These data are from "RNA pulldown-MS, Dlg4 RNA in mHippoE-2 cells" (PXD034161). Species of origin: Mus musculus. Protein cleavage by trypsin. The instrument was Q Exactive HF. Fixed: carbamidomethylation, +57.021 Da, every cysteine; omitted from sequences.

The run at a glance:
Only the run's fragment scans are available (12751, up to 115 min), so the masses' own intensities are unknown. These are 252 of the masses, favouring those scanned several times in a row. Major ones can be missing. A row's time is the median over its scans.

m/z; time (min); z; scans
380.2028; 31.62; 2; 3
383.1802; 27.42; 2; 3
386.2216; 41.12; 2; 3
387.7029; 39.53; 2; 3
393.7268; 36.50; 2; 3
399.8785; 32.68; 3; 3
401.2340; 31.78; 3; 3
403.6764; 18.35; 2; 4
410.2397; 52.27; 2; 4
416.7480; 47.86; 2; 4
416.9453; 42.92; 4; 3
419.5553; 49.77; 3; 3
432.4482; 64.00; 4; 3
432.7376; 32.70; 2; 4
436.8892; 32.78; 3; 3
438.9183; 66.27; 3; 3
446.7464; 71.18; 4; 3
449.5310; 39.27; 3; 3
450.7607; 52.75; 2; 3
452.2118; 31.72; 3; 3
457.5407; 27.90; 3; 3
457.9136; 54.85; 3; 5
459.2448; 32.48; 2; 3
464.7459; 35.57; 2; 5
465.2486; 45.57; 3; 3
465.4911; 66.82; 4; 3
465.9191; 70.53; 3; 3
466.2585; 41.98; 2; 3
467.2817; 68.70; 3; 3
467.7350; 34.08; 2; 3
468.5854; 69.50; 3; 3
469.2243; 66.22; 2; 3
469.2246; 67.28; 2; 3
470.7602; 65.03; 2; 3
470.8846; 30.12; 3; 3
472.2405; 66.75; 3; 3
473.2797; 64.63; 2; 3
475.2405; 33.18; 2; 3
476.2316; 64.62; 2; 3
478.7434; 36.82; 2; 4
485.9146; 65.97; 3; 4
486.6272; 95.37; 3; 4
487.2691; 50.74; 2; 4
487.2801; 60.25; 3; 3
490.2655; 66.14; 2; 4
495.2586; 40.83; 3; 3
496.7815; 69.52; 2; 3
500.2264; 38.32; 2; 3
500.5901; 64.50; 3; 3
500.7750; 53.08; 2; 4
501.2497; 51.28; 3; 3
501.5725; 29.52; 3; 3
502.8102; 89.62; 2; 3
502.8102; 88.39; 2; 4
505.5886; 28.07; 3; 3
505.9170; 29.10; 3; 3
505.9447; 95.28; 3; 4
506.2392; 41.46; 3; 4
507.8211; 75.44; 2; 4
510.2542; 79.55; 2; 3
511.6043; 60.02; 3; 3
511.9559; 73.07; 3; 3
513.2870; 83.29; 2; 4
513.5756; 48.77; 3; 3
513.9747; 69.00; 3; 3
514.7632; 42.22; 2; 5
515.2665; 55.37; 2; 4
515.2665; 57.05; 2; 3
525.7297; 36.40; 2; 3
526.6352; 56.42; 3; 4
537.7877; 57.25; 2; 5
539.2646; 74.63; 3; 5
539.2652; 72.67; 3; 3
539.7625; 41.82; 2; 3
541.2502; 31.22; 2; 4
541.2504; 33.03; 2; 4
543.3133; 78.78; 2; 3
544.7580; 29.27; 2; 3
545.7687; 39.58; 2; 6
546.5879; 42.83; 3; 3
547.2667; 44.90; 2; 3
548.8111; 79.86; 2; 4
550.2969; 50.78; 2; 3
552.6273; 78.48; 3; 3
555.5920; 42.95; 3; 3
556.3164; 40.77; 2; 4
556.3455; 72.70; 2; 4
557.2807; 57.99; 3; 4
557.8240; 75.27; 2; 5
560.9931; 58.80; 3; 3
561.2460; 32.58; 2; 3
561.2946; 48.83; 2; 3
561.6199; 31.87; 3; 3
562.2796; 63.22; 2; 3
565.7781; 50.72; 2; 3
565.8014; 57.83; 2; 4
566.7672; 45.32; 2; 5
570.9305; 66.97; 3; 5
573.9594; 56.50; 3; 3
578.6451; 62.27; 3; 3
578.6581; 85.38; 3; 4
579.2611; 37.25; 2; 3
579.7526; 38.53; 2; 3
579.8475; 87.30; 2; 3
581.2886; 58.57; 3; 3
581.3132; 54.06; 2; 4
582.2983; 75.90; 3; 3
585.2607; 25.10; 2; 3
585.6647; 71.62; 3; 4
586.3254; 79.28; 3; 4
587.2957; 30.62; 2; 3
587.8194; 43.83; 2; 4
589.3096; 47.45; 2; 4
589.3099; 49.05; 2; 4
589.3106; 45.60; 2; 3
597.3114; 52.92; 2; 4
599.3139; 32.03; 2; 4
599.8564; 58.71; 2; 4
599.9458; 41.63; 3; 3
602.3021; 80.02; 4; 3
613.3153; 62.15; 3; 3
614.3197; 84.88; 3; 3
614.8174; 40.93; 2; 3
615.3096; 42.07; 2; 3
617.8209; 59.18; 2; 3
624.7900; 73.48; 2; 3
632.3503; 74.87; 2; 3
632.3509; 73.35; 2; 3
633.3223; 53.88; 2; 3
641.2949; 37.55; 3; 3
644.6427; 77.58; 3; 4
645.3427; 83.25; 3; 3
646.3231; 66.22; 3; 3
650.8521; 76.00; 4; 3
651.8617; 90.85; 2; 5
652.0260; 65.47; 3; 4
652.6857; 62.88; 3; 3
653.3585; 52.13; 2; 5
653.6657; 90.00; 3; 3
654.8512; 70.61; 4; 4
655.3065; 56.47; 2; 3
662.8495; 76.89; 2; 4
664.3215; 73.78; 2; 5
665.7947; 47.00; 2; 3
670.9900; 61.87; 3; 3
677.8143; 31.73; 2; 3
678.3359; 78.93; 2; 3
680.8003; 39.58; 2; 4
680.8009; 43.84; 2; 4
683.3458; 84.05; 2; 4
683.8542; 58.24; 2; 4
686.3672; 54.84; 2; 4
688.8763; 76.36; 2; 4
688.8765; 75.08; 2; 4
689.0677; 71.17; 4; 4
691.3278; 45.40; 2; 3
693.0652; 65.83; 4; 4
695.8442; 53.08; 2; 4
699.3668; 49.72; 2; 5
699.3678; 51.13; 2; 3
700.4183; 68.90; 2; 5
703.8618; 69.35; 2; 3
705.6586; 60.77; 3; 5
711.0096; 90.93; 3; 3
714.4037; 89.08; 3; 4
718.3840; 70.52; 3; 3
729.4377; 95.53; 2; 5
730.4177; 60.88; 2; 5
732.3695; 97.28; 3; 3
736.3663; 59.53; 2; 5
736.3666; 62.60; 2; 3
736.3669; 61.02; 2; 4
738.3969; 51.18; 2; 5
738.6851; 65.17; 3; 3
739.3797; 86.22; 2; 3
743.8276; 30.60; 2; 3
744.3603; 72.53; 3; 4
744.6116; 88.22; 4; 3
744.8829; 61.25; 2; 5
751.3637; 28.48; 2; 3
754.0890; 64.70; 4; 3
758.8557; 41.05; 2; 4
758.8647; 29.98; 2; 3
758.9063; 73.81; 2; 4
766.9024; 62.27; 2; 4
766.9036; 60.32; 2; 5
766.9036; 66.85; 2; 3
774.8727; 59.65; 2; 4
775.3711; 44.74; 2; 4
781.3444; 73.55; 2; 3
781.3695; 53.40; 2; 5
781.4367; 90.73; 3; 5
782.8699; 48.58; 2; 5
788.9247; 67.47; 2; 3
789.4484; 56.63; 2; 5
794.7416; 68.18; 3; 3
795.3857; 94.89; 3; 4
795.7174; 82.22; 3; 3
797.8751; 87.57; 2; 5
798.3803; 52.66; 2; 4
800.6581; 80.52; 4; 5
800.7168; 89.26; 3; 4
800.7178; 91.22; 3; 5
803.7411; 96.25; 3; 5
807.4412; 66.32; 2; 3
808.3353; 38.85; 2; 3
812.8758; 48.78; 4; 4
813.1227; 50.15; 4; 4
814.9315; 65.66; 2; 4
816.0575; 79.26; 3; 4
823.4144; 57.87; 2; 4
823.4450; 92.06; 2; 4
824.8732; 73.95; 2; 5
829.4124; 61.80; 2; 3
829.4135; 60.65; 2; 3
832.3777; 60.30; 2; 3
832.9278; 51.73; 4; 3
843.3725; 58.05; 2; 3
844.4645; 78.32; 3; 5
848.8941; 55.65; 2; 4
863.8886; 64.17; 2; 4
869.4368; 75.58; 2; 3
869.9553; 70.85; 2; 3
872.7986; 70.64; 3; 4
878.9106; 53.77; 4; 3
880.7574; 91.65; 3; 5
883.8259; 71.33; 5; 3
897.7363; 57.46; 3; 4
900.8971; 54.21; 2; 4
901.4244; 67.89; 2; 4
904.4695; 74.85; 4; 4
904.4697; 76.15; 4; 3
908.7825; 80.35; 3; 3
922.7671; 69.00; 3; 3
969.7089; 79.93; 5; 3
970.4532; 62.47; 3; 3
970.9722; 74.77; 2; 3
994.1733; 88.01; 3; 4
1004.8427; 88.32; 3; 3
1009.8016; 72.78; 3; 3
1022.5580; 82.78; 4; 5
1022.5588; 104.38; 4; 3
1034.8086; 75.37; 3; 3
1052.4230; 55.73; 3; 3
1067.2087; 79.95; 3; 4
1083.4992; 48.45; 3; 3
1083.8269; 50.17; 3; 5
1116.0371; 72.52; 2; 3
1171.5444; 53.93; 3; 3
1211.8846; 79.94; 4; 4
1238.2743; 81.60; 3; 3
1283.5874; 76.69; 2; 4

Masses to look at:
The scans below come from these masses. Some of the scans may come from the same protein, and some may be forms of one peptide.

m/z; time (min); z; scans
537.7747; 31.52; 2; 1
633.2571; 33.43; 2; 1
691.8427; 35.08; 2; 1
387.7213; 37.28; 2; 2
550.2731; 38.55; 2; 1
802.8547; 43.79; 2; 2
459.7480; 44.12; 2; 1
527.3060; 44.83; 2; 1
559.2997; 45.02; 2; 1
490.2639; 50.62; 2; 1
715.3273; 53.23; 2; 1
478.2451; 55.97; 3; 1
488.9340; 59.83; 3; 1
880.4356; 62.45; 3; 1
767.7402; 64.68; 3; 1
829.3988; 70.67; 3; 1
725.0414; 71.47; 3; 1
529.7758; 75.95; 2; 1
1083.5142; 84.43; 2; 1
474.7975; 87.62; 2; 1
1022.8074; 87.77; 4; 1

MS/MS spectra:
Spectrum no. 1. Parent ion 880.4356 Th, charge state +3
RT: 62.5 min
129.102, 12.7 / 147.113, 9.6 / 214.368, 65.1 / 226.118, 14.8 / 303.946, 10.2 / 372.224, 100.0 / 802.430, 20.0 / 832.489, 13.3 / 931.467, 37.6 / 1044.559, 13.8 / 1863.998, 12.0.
Interpreted peaks: 129.102 y1-H2O, 147.113 y1, 226.118 internal PQ, 372.224 y3, 802.430 y7, 832.489 b7, 931.467 y8, 1044.559 y9
Assignment: KISVQYIESSDSEEIETSELPQK
Confidence: 0.90
Protein: Helicase-like transcription factor (Hltf, Q6PCN7)

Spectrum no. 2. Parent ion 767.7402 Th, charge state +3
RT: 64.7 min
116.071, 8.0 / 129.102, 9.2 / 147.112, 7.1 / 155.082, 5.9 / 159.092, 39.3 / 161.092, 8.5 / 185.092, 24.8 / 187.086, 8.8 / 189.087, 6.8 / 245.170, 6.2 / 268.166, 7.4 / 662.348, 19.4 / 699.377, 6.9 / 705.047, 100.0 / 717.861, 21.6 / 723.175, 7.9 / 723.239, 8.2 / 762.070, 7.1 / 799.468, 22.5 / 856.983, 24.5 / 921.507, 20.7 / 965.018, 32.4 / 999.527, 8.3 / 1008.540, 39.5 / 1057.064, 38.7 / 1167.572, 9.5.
Interpreted peaks: 129.102 y1-H2O, 147.112 y1, 161.092 a2, 185.092 internal PS, 189.087 b2, 705.047 y20 3+, 762.070 prec-NH3 3+, 799.468 y15 2+, 856.983 y16 2+, 921.507 y17 2+, 965.018 y18 2+, 999.527 y19-H2O 2+, 1008.540 y19 2+, 1057.064 y20 2+
Assignment: STPSSEDSSEVAALSALRPLRK
Confidence: 0.90
Protein: Codanin-1 (Cdan1, Q8CC12)

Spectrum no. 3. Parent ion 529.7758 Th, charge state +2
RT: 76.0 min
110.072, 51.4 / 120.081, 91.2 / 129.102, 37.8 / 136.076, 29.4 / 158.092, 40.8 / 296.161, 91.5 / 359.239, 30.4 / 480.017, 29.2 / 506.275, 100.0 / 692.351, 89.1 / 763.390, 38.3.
Interpreted peaks: 158.092 y1-NH3, 296.161 b3, 359.239 y3, 506.275 y4, 692.351 y5, 763.390 y6
Assignment: [-17.0265]-QALAWM[+15.9949]IAR
Confidence: 0.99
Protein: Helicase-like transcription factor (Hltf, Q6PCN7)

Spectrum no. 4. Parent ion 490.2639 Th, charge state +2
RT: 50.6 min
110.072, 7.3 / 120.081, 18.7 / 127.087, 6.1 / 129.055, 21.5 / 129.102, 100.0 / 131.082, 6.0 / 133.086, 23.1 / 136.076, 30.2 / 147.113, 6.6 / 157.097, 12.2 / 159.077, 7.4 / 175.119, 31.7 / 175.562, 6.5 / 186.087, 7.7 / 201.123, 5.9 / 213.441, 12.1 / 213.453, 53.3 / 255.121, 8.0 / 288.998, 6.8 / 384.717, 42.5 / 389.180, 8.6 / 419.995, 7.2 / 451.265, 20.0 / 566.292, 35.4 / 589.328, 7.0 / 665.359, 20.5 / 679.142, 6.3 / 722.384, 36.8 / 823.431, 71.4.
Interpreted peaks: 129.102 a2, 131.082 internal TG-CO, 136.076 Y immonium, 157.097 b2, 159.077 internal TG, 175.119 y1, 201.123 internal VT, 451.265 y3, 566.292 y4, 665.359 y5, 722.384 y6, 823.431 y7
Assignment: GVTGVDLYR
Confidence: 0.99
Protein: Nuclear receptor corepressor 2 (Ncor2, Q9WU42)

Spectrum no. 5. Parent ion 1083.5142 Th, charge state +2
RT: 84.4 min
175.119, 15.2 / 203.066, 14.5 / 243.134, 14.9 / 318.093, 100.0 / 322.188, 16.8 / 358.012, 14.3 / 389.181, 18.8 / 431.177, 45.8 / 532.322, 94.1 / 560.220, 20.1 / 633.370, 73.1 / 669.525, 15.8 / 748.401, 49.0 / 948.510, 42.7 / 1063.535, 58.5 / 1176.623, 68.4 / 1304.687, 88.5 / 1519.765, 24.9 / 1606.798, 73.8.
Interpreted peaks: 175.119 y1, 203.066 b2, 243.134 internal LE, 318.093 b3, 322.188 y2, 431.177 b4, 532.322 y4, 560.220 b5, 633.370 y5, 748.401 y6, 948.510 y8, 1063.535 y9, 1176.623 y10, 1304.687 y12, 1519.765 y14, 1606.798 y15
Assignment: DSDLESSQGALDSLDTPLFR
Confidence: 0.99
Protein: Codanin-1 (Cdan1, Q8CC12)

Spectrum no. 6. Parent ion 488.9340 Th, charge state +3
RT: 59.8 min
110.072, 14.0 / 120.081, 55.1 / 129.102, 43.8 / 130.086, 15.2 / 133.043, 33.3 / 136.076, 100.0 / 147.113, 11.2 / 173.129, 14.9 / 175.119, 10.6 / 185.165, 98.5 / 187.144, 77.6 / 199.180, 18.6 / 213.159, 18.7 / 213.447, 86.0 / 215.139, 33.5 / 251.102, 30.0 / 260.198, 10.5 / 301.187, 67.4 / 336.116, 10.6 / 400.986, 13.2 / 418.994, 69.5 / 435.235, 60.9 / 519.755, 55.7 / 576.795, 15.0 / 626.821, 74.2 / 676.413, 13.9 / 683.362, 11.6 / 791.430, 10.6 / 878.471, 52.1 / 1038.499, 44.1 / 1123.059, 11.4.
Interpreted peaks: 133.043 C(cam) immonium, 136.076 Y immonium, 175.119 y1, 185.165 a2, 187.144 internal LT-CO, 213.159 b2, 215.139 internal LT, 435.235 y3, 519.755 y8 2+, 626.821 y10 2+, 676.413 y5, 683.362 y11 2+, 878.471 y7, 1038.499 y8
Assignment: VLTLCSDLKPYR
Confidence: 0.99
Protein: CD109 antigen (Cd109, Q8R422)

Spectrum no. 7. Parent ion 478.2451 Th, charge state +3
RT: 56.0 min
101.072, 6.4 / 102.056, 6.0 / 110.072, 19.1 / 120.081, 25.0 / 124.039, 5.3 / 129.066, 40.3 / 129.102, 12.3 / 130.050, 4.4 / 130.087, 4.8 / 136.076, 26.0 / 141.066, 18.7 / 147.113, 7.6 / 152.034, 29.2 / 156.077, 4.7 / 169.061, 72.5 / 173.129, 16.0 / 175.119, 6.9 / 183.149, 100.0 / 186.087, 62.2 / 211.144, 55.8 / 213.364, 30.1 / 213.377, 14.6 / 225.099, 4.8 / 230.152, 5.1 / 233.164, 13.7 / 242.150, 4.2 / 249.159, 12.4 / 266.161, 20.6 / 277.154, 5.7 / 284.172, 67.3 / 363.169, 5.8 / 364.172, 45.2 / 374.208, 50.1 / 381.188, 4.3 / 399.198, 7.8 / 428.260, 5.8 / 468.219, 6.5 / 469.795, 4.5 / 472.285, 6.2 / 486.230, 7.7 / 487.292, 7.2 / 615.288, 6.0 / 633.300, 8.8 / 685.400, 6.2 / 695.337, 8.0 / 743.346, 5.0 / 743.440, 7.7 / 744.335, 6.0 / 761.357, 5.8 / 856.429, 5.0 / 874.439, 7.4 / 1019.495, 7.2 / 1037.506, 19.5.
Interpreted peaks: none
Assignment: no peptide assigned

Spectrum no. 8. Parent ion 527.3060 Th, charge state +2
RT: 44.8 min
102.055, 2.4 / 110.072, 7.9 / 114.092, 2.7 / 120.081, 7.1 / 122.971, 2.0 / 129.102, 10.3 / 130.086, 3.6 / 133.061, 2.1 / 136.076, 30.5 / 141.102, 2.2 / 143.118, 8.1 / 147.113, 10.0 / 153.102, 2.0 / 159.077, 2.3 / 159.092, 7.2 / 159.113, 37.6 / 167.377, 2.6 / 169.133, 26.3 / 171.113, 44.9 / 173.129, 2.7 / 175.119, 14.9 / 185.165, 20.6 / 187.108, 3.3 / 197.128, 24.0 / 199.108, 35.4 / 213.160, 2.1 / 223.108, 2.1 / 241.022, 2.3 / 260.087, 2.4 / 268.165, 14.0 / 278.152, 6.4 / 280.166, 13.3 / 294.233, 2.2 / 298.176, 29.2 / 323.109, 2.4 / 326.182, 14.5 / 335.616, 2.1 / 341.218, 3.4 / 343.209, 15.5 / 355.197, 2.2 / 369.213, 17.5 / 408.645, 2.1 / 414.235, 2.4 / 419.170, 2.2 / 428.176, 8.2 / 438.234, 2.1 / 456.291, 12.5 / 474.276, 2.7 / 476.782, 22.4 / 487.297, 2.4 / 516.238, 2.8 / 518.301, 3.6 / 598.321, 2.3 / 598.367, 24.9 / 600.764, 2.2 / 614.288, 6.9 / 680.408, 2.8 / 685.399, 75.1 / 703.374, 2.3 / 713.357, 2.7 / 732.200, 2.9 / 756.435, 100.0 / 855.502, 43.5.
Interpreted peaks: 159.077 internal AS, 169.133 internal PV-CO, 171.113 a2, 175.119 y1, 197.128 internal PV, 199.108 b2, 268.165 internal PVA, 280.166 b3-H2O, 298.176 b3, 326.182 y3-NH3, 341.218 a4, 343.209 y3, 355.197 internal PVAS, 369.213 b4, 438.234 b5-H2O, 456.291 y4, 476.782 y10 2+, 518.301 prec-H2O 2+, 598.321 b7, 598.367 y6, 685.399 y7, 756.435 y8, 855.502 y9
Assignment: TPVASAALPAR
Confidence: 0.99
Protein: Codanin-1 (Cdan1, Q8CC12)
Apparently also in the isolation window: ARQEEVYSELQAR [z=3] - 487.297 y4, 614.288 b5, 703.374 y6, 713.357 b6

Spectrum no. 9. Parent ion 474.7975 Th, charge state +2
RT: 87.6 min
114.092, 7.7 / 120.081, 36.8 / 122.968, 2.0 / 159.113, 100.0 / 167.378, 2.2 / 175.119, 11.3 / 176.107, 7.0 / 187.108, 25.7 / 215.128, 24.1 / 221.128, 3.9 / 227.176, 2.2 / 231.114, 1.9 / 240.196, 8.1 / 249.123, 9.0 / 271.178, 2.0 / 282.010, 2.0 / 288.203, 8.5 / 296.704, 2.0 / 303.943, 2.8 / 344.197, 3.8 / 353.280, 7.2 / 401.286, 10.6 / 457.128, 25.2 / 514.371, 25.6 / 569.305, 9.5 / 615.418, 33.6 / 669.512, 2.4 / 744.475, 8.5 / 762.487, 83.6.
Interpreted peaks: 120.081 F immonium, 159.113 a2, 175.119 y1, 187.108 b2, 221.128 internal FT-CO, 227.176 internal LL, 231.114 internal FT-H2O, 249.123 internal FT, 271.178 y2-NH3, 288.203 y2, 401.286 y3, 514.371 y4, 615.418 y5, 744.475 y6-H2O, 762.487 y6
Assignment: SVFTLLLR
Confidence: 0.99
Protein: Codanin-1 (Cdan1, Q8CC12)

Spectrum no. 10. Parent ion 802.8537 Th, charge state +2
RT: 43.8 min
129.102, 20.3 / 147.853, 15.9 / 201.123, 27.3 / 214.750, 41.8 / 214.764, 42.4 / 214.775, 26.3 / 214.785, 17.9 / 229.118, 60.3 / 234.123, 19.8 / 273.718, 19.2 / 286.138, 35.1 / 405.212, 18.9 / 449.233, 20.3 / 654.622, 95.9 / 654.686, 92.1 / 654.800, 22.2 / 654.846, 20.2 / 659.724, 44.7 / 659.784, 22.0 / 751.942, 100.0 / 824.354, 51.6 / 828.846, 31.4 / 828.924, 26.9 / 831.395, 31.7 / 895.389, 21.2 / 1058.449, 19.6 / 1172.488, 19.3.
Interpreted peaks: 129.102 y1-H2O, 201.123 a2, 229.118 b2, 286.138 b3, 449.233 y4, 824.354 y8, 831.395 y9-CH4SO, 895.389 y9, 1058.449 y10, 1172.488 y11
Assignment: VEGFNYAGM[+15.9949]GNSTNK
Confidence: 0.99
Protein: ATP-dependent RNA helicase A (Dhx9, O70133)

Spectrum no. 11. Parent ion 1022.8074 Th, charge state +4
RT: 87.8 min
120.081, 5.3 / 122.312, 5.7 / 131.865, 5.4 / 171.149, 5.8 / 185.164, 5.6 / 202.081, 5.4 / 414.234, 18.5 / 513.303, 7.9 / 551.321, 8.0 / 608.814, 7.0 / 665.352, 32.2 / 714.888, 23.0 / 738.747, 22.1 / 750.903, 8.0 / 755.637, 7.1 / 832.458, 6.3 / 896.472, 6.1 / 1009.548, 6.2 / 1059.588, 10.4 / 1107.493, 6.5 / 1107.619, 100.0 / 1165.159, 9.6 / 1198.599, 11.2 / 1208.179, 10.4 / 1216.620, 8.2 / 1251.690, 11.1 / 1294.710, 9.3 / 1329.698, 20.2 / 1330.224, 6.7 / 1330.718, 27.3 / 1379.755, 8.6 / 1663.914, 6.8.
Interpreted peaks: none
Assignment: no reliable match

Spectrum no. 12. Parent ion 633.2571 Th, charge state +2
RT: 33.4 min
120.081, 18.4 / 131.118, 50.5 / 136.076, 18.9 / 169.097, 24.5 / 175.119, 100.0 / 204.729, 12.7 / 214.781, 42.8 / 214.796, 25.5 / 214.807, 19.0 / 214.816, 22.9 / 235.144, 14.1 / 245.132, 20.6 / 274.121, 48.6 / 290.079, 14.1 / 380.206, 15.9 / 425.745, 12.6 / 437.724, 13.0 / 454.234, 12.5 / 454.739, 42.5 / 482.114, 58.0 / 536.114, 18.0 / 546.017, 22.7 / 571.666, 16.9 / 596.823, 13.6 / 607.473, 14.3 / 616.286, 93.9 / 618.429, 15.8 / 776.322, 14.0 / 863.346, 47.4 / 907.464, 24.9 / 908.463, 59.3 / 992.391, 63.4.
Interpreted peaks: 175.119 y1, 274.121 b2, 616.286 y5, 776.322 y6, 863.346 y7, 992.391 y8
Assignment: LCESCPSCPR
Confidence: 0.99
Protein: Endoribonuclease Dicer (Dicer1, Q8R418)

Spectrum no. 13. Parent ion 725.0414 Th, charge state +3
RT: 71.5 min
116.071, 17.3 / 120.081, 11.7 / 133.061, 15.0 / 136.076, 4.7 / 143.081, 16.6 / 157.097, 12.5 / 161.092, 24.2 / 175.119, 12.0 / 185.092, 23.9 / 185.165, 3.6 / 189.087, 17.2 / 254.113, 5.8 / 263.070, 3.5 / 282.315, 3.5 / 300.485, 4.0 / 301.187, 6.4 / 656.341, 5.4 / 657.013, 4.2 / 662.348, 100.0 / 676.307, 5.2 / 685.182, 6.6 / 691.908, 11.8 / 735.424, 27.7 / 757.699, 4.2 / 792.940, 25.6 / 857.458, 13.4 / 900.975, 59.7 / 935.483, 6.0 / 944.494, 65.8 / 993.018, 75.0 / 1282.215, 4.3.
Relative to scan 2, this peptide measures about 128.10 Da lighter. Recurring here: scan 2's b2. Shifted by that mass, divided by the ion's charge: scan 2's y15 2+ to 735.424 (y14 2+ here), y16 2+ to 792.940 (y15 2+ here), y17 2+ to 857.458 (y16 2+ here), y18 2+ to 900.975 (y17 2+ here), y19 2+ to 944.494 (y18 2+ here).
Interpreted peaks: 143.081 internal AA, 157.097 internal PS-CO, 161.092 a2, 175.119 y1, 185.092 internal PS, 189.087 b2, 662.348 y19 3+, 691.908 y13 2+, 735.424 y14 2+, 792.940 y15 2+, 857.458 y16 2+, 900.975 y17 2+, 935.483 y18-H2O 2+, 944.494 y18 2+, 993.018 y19 2+
Assignment: STPSSEDSSEVAALSALRPLR
Confidence: 0.90
Protein: Codanin-1 (Cdan1, Q8CC12)

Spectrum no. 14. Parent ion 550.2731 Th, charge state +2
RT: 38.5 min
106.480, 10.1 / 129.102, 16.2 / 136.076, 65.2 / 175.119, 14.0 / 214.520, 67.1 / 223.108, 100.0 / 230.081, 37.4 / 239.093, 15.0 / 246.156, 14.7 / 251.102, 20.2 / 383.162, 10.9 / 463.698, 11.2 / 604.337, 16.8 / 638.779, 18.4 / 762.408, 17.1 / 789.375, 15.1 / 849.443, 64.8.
Interpreted peaks: 136.076 Y immonium, 175.119 y1, 223.108 a2, 246.156 y2, 251.102 b2, 604.337 y6, 762.408 y8, 849.443 y9
Assignment: SYSSASLASAR
Confidence: 0.99
Protein: UPF0688 protein C1orf174 homolog (Q80WR5)

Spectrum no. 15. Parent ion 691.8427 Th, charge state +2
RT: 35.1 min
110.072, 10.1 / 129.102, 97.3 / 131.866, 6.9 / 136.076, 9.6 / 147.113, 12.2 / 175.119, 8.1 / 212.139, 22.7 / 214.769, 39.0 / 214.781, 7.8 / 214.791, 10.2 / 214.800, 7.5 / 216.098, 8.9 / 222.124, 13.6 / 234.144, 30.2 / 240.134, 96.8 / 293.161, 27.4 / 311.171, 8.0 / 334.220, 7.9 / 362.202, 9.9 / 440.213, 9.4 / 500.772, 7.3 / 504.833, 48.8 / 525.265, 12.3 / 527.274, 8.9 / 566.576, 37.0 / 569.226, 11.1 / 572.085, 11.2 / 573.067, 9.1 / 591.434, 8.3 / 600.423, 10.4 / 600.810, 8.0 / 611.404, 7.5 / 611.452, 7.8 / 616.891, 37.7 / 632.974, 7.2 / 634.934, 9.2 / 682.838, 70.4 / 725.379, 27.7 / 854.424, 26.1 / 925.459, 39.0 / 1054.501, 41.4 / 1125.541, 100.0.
Interpreted peaks: none
Assignment: unidentified

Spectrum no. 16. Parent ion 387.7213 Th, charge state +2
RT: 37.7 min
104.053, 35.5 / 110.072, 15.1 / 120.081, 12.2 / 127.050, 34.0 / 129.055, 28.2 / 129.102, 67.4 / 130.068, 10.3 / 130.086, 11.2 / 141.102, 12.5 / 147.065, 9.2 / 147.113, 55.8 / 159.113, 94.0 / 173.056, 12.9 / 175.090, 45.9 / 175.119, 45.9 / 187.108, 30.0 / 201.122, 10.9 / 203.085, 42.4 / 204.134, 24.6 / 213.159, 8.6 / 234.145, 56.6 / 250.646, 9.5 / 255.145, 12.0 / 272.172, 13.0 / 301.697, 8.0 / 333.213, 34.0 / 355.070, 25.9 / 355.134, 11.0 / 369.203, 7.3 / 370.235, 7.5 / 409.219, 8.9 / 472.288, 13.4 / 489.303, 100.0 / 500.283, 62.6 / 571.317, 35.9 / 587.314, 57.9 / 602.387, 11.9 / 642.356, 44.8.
Interpreted peaks: 129.102 y1-H2O, 130.086 y1-NH3, 147.113 y1, 173.056 b2, 234.145 y2, 301.697 y6 2+, 333.213 y3, 489.303 y5, 602.387 y6
Assignment: GDLGVVSK
Confidence: 0.98
Protein: CD109 antigen (Cd109, Q8R422)

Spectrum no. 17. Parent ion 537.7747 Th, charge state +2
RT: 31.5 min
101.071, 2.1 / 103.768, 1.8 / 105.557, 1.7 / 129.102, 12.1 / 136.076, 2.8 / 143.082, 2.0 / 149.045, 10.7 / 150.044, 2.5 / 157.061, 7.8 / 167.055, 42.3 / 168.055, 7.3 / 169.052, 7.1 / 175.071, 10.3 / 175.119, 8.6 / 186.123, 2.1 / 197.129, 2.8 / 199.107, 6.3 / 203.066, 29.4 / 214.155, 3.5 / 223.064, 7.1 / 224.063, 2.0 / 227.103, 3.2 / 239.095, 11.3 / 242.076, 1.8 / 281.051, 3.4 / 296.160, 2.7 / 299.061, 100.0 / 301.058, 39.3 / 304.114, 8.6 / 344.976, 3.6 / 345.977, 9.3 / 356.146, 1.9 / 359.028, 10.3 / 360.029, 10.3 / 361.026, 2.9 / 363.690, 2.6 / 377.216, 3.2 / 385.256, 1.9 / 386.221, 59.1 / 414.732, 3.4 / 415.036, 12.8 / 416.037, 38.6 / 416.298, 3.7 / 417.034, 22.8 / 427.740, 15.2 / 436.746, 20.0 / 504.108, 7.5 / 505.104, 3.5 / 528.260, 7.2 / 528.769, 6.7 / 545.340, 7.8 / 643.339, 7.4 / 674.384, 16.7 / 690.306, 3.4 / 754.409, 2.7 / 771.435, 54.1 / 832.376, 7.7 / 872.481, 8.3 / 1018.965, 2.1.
Interpreted peaks: 129.102 y1-H2O, 175.071 a2, 203.066 b2, 304.114 b3, 356.146 internal PEE, 377.216 y6-H2O 2+, 386.221 y6 2+, 416.298 y3, 427.740 y7-H2O 2+, 436.746 y7 2+, 528.769 prec-H2O 2+, 545.340 y4, 674.384 y5, 754.409 y6-NH3, 771.435 y6, 872.481 y7
Assignment: SDTPEELRK
Confidence: 0.99
Protein: Helicase-like transcription factor (Hltf, Q6PCN7)

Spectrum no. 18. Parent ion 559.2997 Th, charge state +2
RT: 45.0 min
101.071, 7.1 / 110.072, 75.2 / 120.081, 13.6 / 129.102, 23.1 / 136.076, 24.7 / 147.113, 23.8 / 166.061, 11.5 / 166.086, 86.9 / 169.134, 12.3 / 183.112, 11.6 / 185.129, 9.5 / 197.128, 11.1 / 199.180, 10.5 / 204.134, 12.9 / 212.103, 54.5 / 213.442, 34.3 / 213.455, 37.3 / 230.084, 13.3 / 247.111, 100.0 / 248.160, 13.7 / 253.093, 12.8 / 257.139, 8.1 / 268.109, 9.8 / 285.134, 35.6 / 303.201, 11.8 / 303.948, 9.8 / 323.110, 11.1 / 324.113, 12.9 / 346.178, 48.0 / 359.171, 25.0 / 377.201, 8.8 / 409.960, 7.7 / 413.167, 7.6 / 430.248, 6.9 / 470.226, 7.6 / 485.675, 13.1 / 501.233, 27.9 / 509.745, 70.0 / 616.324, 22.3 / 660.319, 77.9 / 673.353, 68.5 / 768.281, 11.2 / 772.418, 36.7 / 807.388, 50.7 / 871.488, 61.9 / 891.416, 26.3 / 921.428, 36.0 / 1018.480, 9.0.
Interpreted peaks: 129.102 y1-H2O, 147.113 y1, 183.112 b2-CH4SO, 204.134 y2, 247.111 b2, 303.201 y3, 346.178 b3, 470.226 internal PTDVG, 616.324 y6, 673.353 y7, 772.418 y8, 871.488 y9
Assignment: VM[+15.9949]VVGPTDVGK
Confidence: 0.99
Protein: Polyribonucleotide 5'-hydroxyl-kinase Clp1 (Clp1, Q99LI9)

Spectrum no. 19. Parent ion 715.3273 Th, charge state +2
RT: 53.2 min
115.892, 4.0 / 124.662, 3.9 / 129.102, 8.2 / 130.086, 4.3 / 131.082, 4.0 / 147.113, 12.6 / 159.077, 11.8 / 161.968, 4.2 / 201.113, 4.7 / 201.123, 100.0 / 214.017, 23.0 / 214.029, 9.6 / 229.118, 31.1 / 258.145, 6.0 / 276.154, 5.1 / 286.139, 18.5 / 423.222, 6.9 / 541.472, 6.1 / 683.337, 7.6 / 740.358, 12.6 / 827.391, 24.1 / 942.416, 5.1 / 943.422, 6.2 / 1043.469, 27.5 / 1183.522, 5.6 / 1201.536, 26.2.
Interpreted peaks: 129.102 y1-H2O, 130.086 y1-NH3, 131.082 internal GT-CO, 147.113 y1, 159.077 internal GT, 201.123 a2, 229.118 b2, 258.145 a3, 276.154 y2, 286.139 b3, 423.222 y3, 683.337 y5, 740.358 y6, 827.391 y7, 942.416 y8, 1043.469 y9, 1183.522 y11-H2O, 1201.536 y11
Assignment: DLGTTDSGPYFEK
Confidence: 0.99
Protein: Trinucleotide repeat-containing gene 6B protein (Tnrc6b, Q8BKI2)

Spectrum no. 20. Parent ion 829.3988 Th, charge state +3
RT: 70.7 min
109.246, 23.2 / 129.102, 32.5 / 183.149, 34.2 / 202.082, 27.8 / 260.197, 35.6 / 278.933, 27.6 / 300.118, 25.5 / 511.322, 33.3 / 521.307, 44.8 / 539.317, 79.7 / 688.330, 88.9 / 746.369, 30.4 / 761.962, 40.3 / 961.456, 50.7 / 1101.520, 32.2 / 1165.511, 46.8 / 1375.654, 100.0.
Interpreted peaks: 129.102 a2, 260.197 y2, 300.118 internal PDS, 511.322 a6, 521.307 b6-H2O, 539.317 b6, 688.330 y12 2+, 746.369 y6, 961.456 y8, 1101.520 y10-CH4SO, 1165.511 y10, 1375.654 y12
Assignment: VGAPTIPDSCLPLGM[+15.9949]SQEDNQLK
Confidence: 0.90
Protein: Polyribonucleotide 5'-hydroxyl-kinase Clp1 (Clp1, Q99LI9)

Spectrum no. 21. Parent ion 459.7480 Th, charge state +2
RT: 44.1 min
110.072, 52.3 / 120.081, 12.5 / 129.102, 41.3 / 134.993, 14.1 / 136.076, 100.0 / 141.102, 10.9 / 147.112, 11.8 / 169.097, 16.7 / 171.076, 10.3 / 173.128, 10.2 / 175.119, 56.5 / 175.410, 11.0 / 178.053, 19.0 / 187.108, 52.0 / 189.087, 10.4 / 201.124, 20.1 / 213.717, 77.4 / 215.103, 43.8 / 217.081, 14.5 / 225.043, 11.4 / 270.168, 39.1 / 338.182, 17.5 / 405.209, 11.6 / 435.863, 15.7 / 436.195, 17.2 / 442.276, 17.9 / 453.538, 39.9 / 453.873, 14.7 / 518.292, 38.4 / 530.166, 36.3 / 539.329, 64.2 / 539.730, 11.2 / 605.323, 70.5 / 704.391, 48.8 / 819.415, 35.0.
Interpreted peaks: 175.119 y1, 187.108 a2, 215.103 b2, 405.209 y3, 518.292 y4, 605.323 y5, 704.391 y6, 819.415 y7
Assignment: VDVSLTER
Confidence: 0.99
Protein: Vacuolar protein sorting-associated protein 53 homolog (Vps53, Q8CCB4)

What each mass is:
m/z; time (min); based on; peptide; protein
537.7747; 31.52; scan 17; SDTPEELRK; Hltf
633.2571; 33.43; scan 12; LCESCPSCPR; Dicer1
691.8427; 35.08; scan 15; unknown; -
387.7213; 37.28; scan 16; GDLGVVSK; Cd109
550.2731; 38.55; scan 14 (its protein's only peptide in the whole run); SYSSASLASAR; UPF0688 protein C1orf174 homolog (Q80WR5) (rests on one peptide)
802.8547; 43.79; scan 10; VEGFNYAGM[+15.9949]GNSTNK; Dhx9
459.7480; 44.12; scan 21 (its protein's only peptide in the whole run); VDVSLTER; Vps53 (rests on one peptide)
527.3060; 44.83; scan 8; TPVASAALPAR; Cdan1
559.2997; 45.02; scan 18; VM[+15.9949]VVGPTDVGK; Clp1
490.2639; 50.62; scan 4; GVTGVDLYR; Ncor2
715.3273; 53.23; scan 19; DLGTTDSGPYFEK; Tnrc6b
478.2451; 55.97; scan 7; unknown; -
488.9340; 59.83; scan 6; VLTLCSDLKPYR; Cd109
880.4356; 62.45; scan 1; KISVQYIESSDSEEIETSELPQK; Hltf
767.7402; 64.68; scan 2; STPSSEDSSEVAALSALRPLRK; Cdan1
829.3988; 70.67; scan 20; VGAPTIPDSCLPLGM[+15.9949]SQEDNQLK; Clp1
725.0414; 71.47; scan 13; STPSSEDSSEVAALSALRPLR; Cdan1
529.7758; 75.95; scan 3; [-17.0265]-QALAWM[+15.9949]IAR; Hltf
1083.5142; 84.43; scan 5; DSDLESSQGALDSLDTPLFR; Cdan1
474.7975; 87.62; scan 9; SVFTLLLR; Cdan1
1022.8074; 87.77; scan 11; unknown; -

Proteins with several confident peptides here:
- Scans 1, 3 and 17: 3 peptides of Helicase-like transcription factor (Hltf, Q6PCN7). These scans cover residues 246-254, 386-408 and 728-736 of its 1003 residues.
- Scans 2, 5, 8, 9 and 13: 5 peptides of Codanin-1 (Cdan1, Q8CC12). These scans cover residues 25-46, 74-84, 347-366 and 720-727 of its 1239 residues.
- Scans 6 and 16: 2 peptides of CD109 antigen (Cd109, Q8R422). These scans cover residues 149-160 and 183-190 of its 1442 residues.
- Scans 18 and 20: 2 peptides of Polyribonucleotide 5'-hydroxyl-kinase Clp1 (Clp1, Q99LI9). These scans cover residues 117-127 and 329-351 of its 425 residues.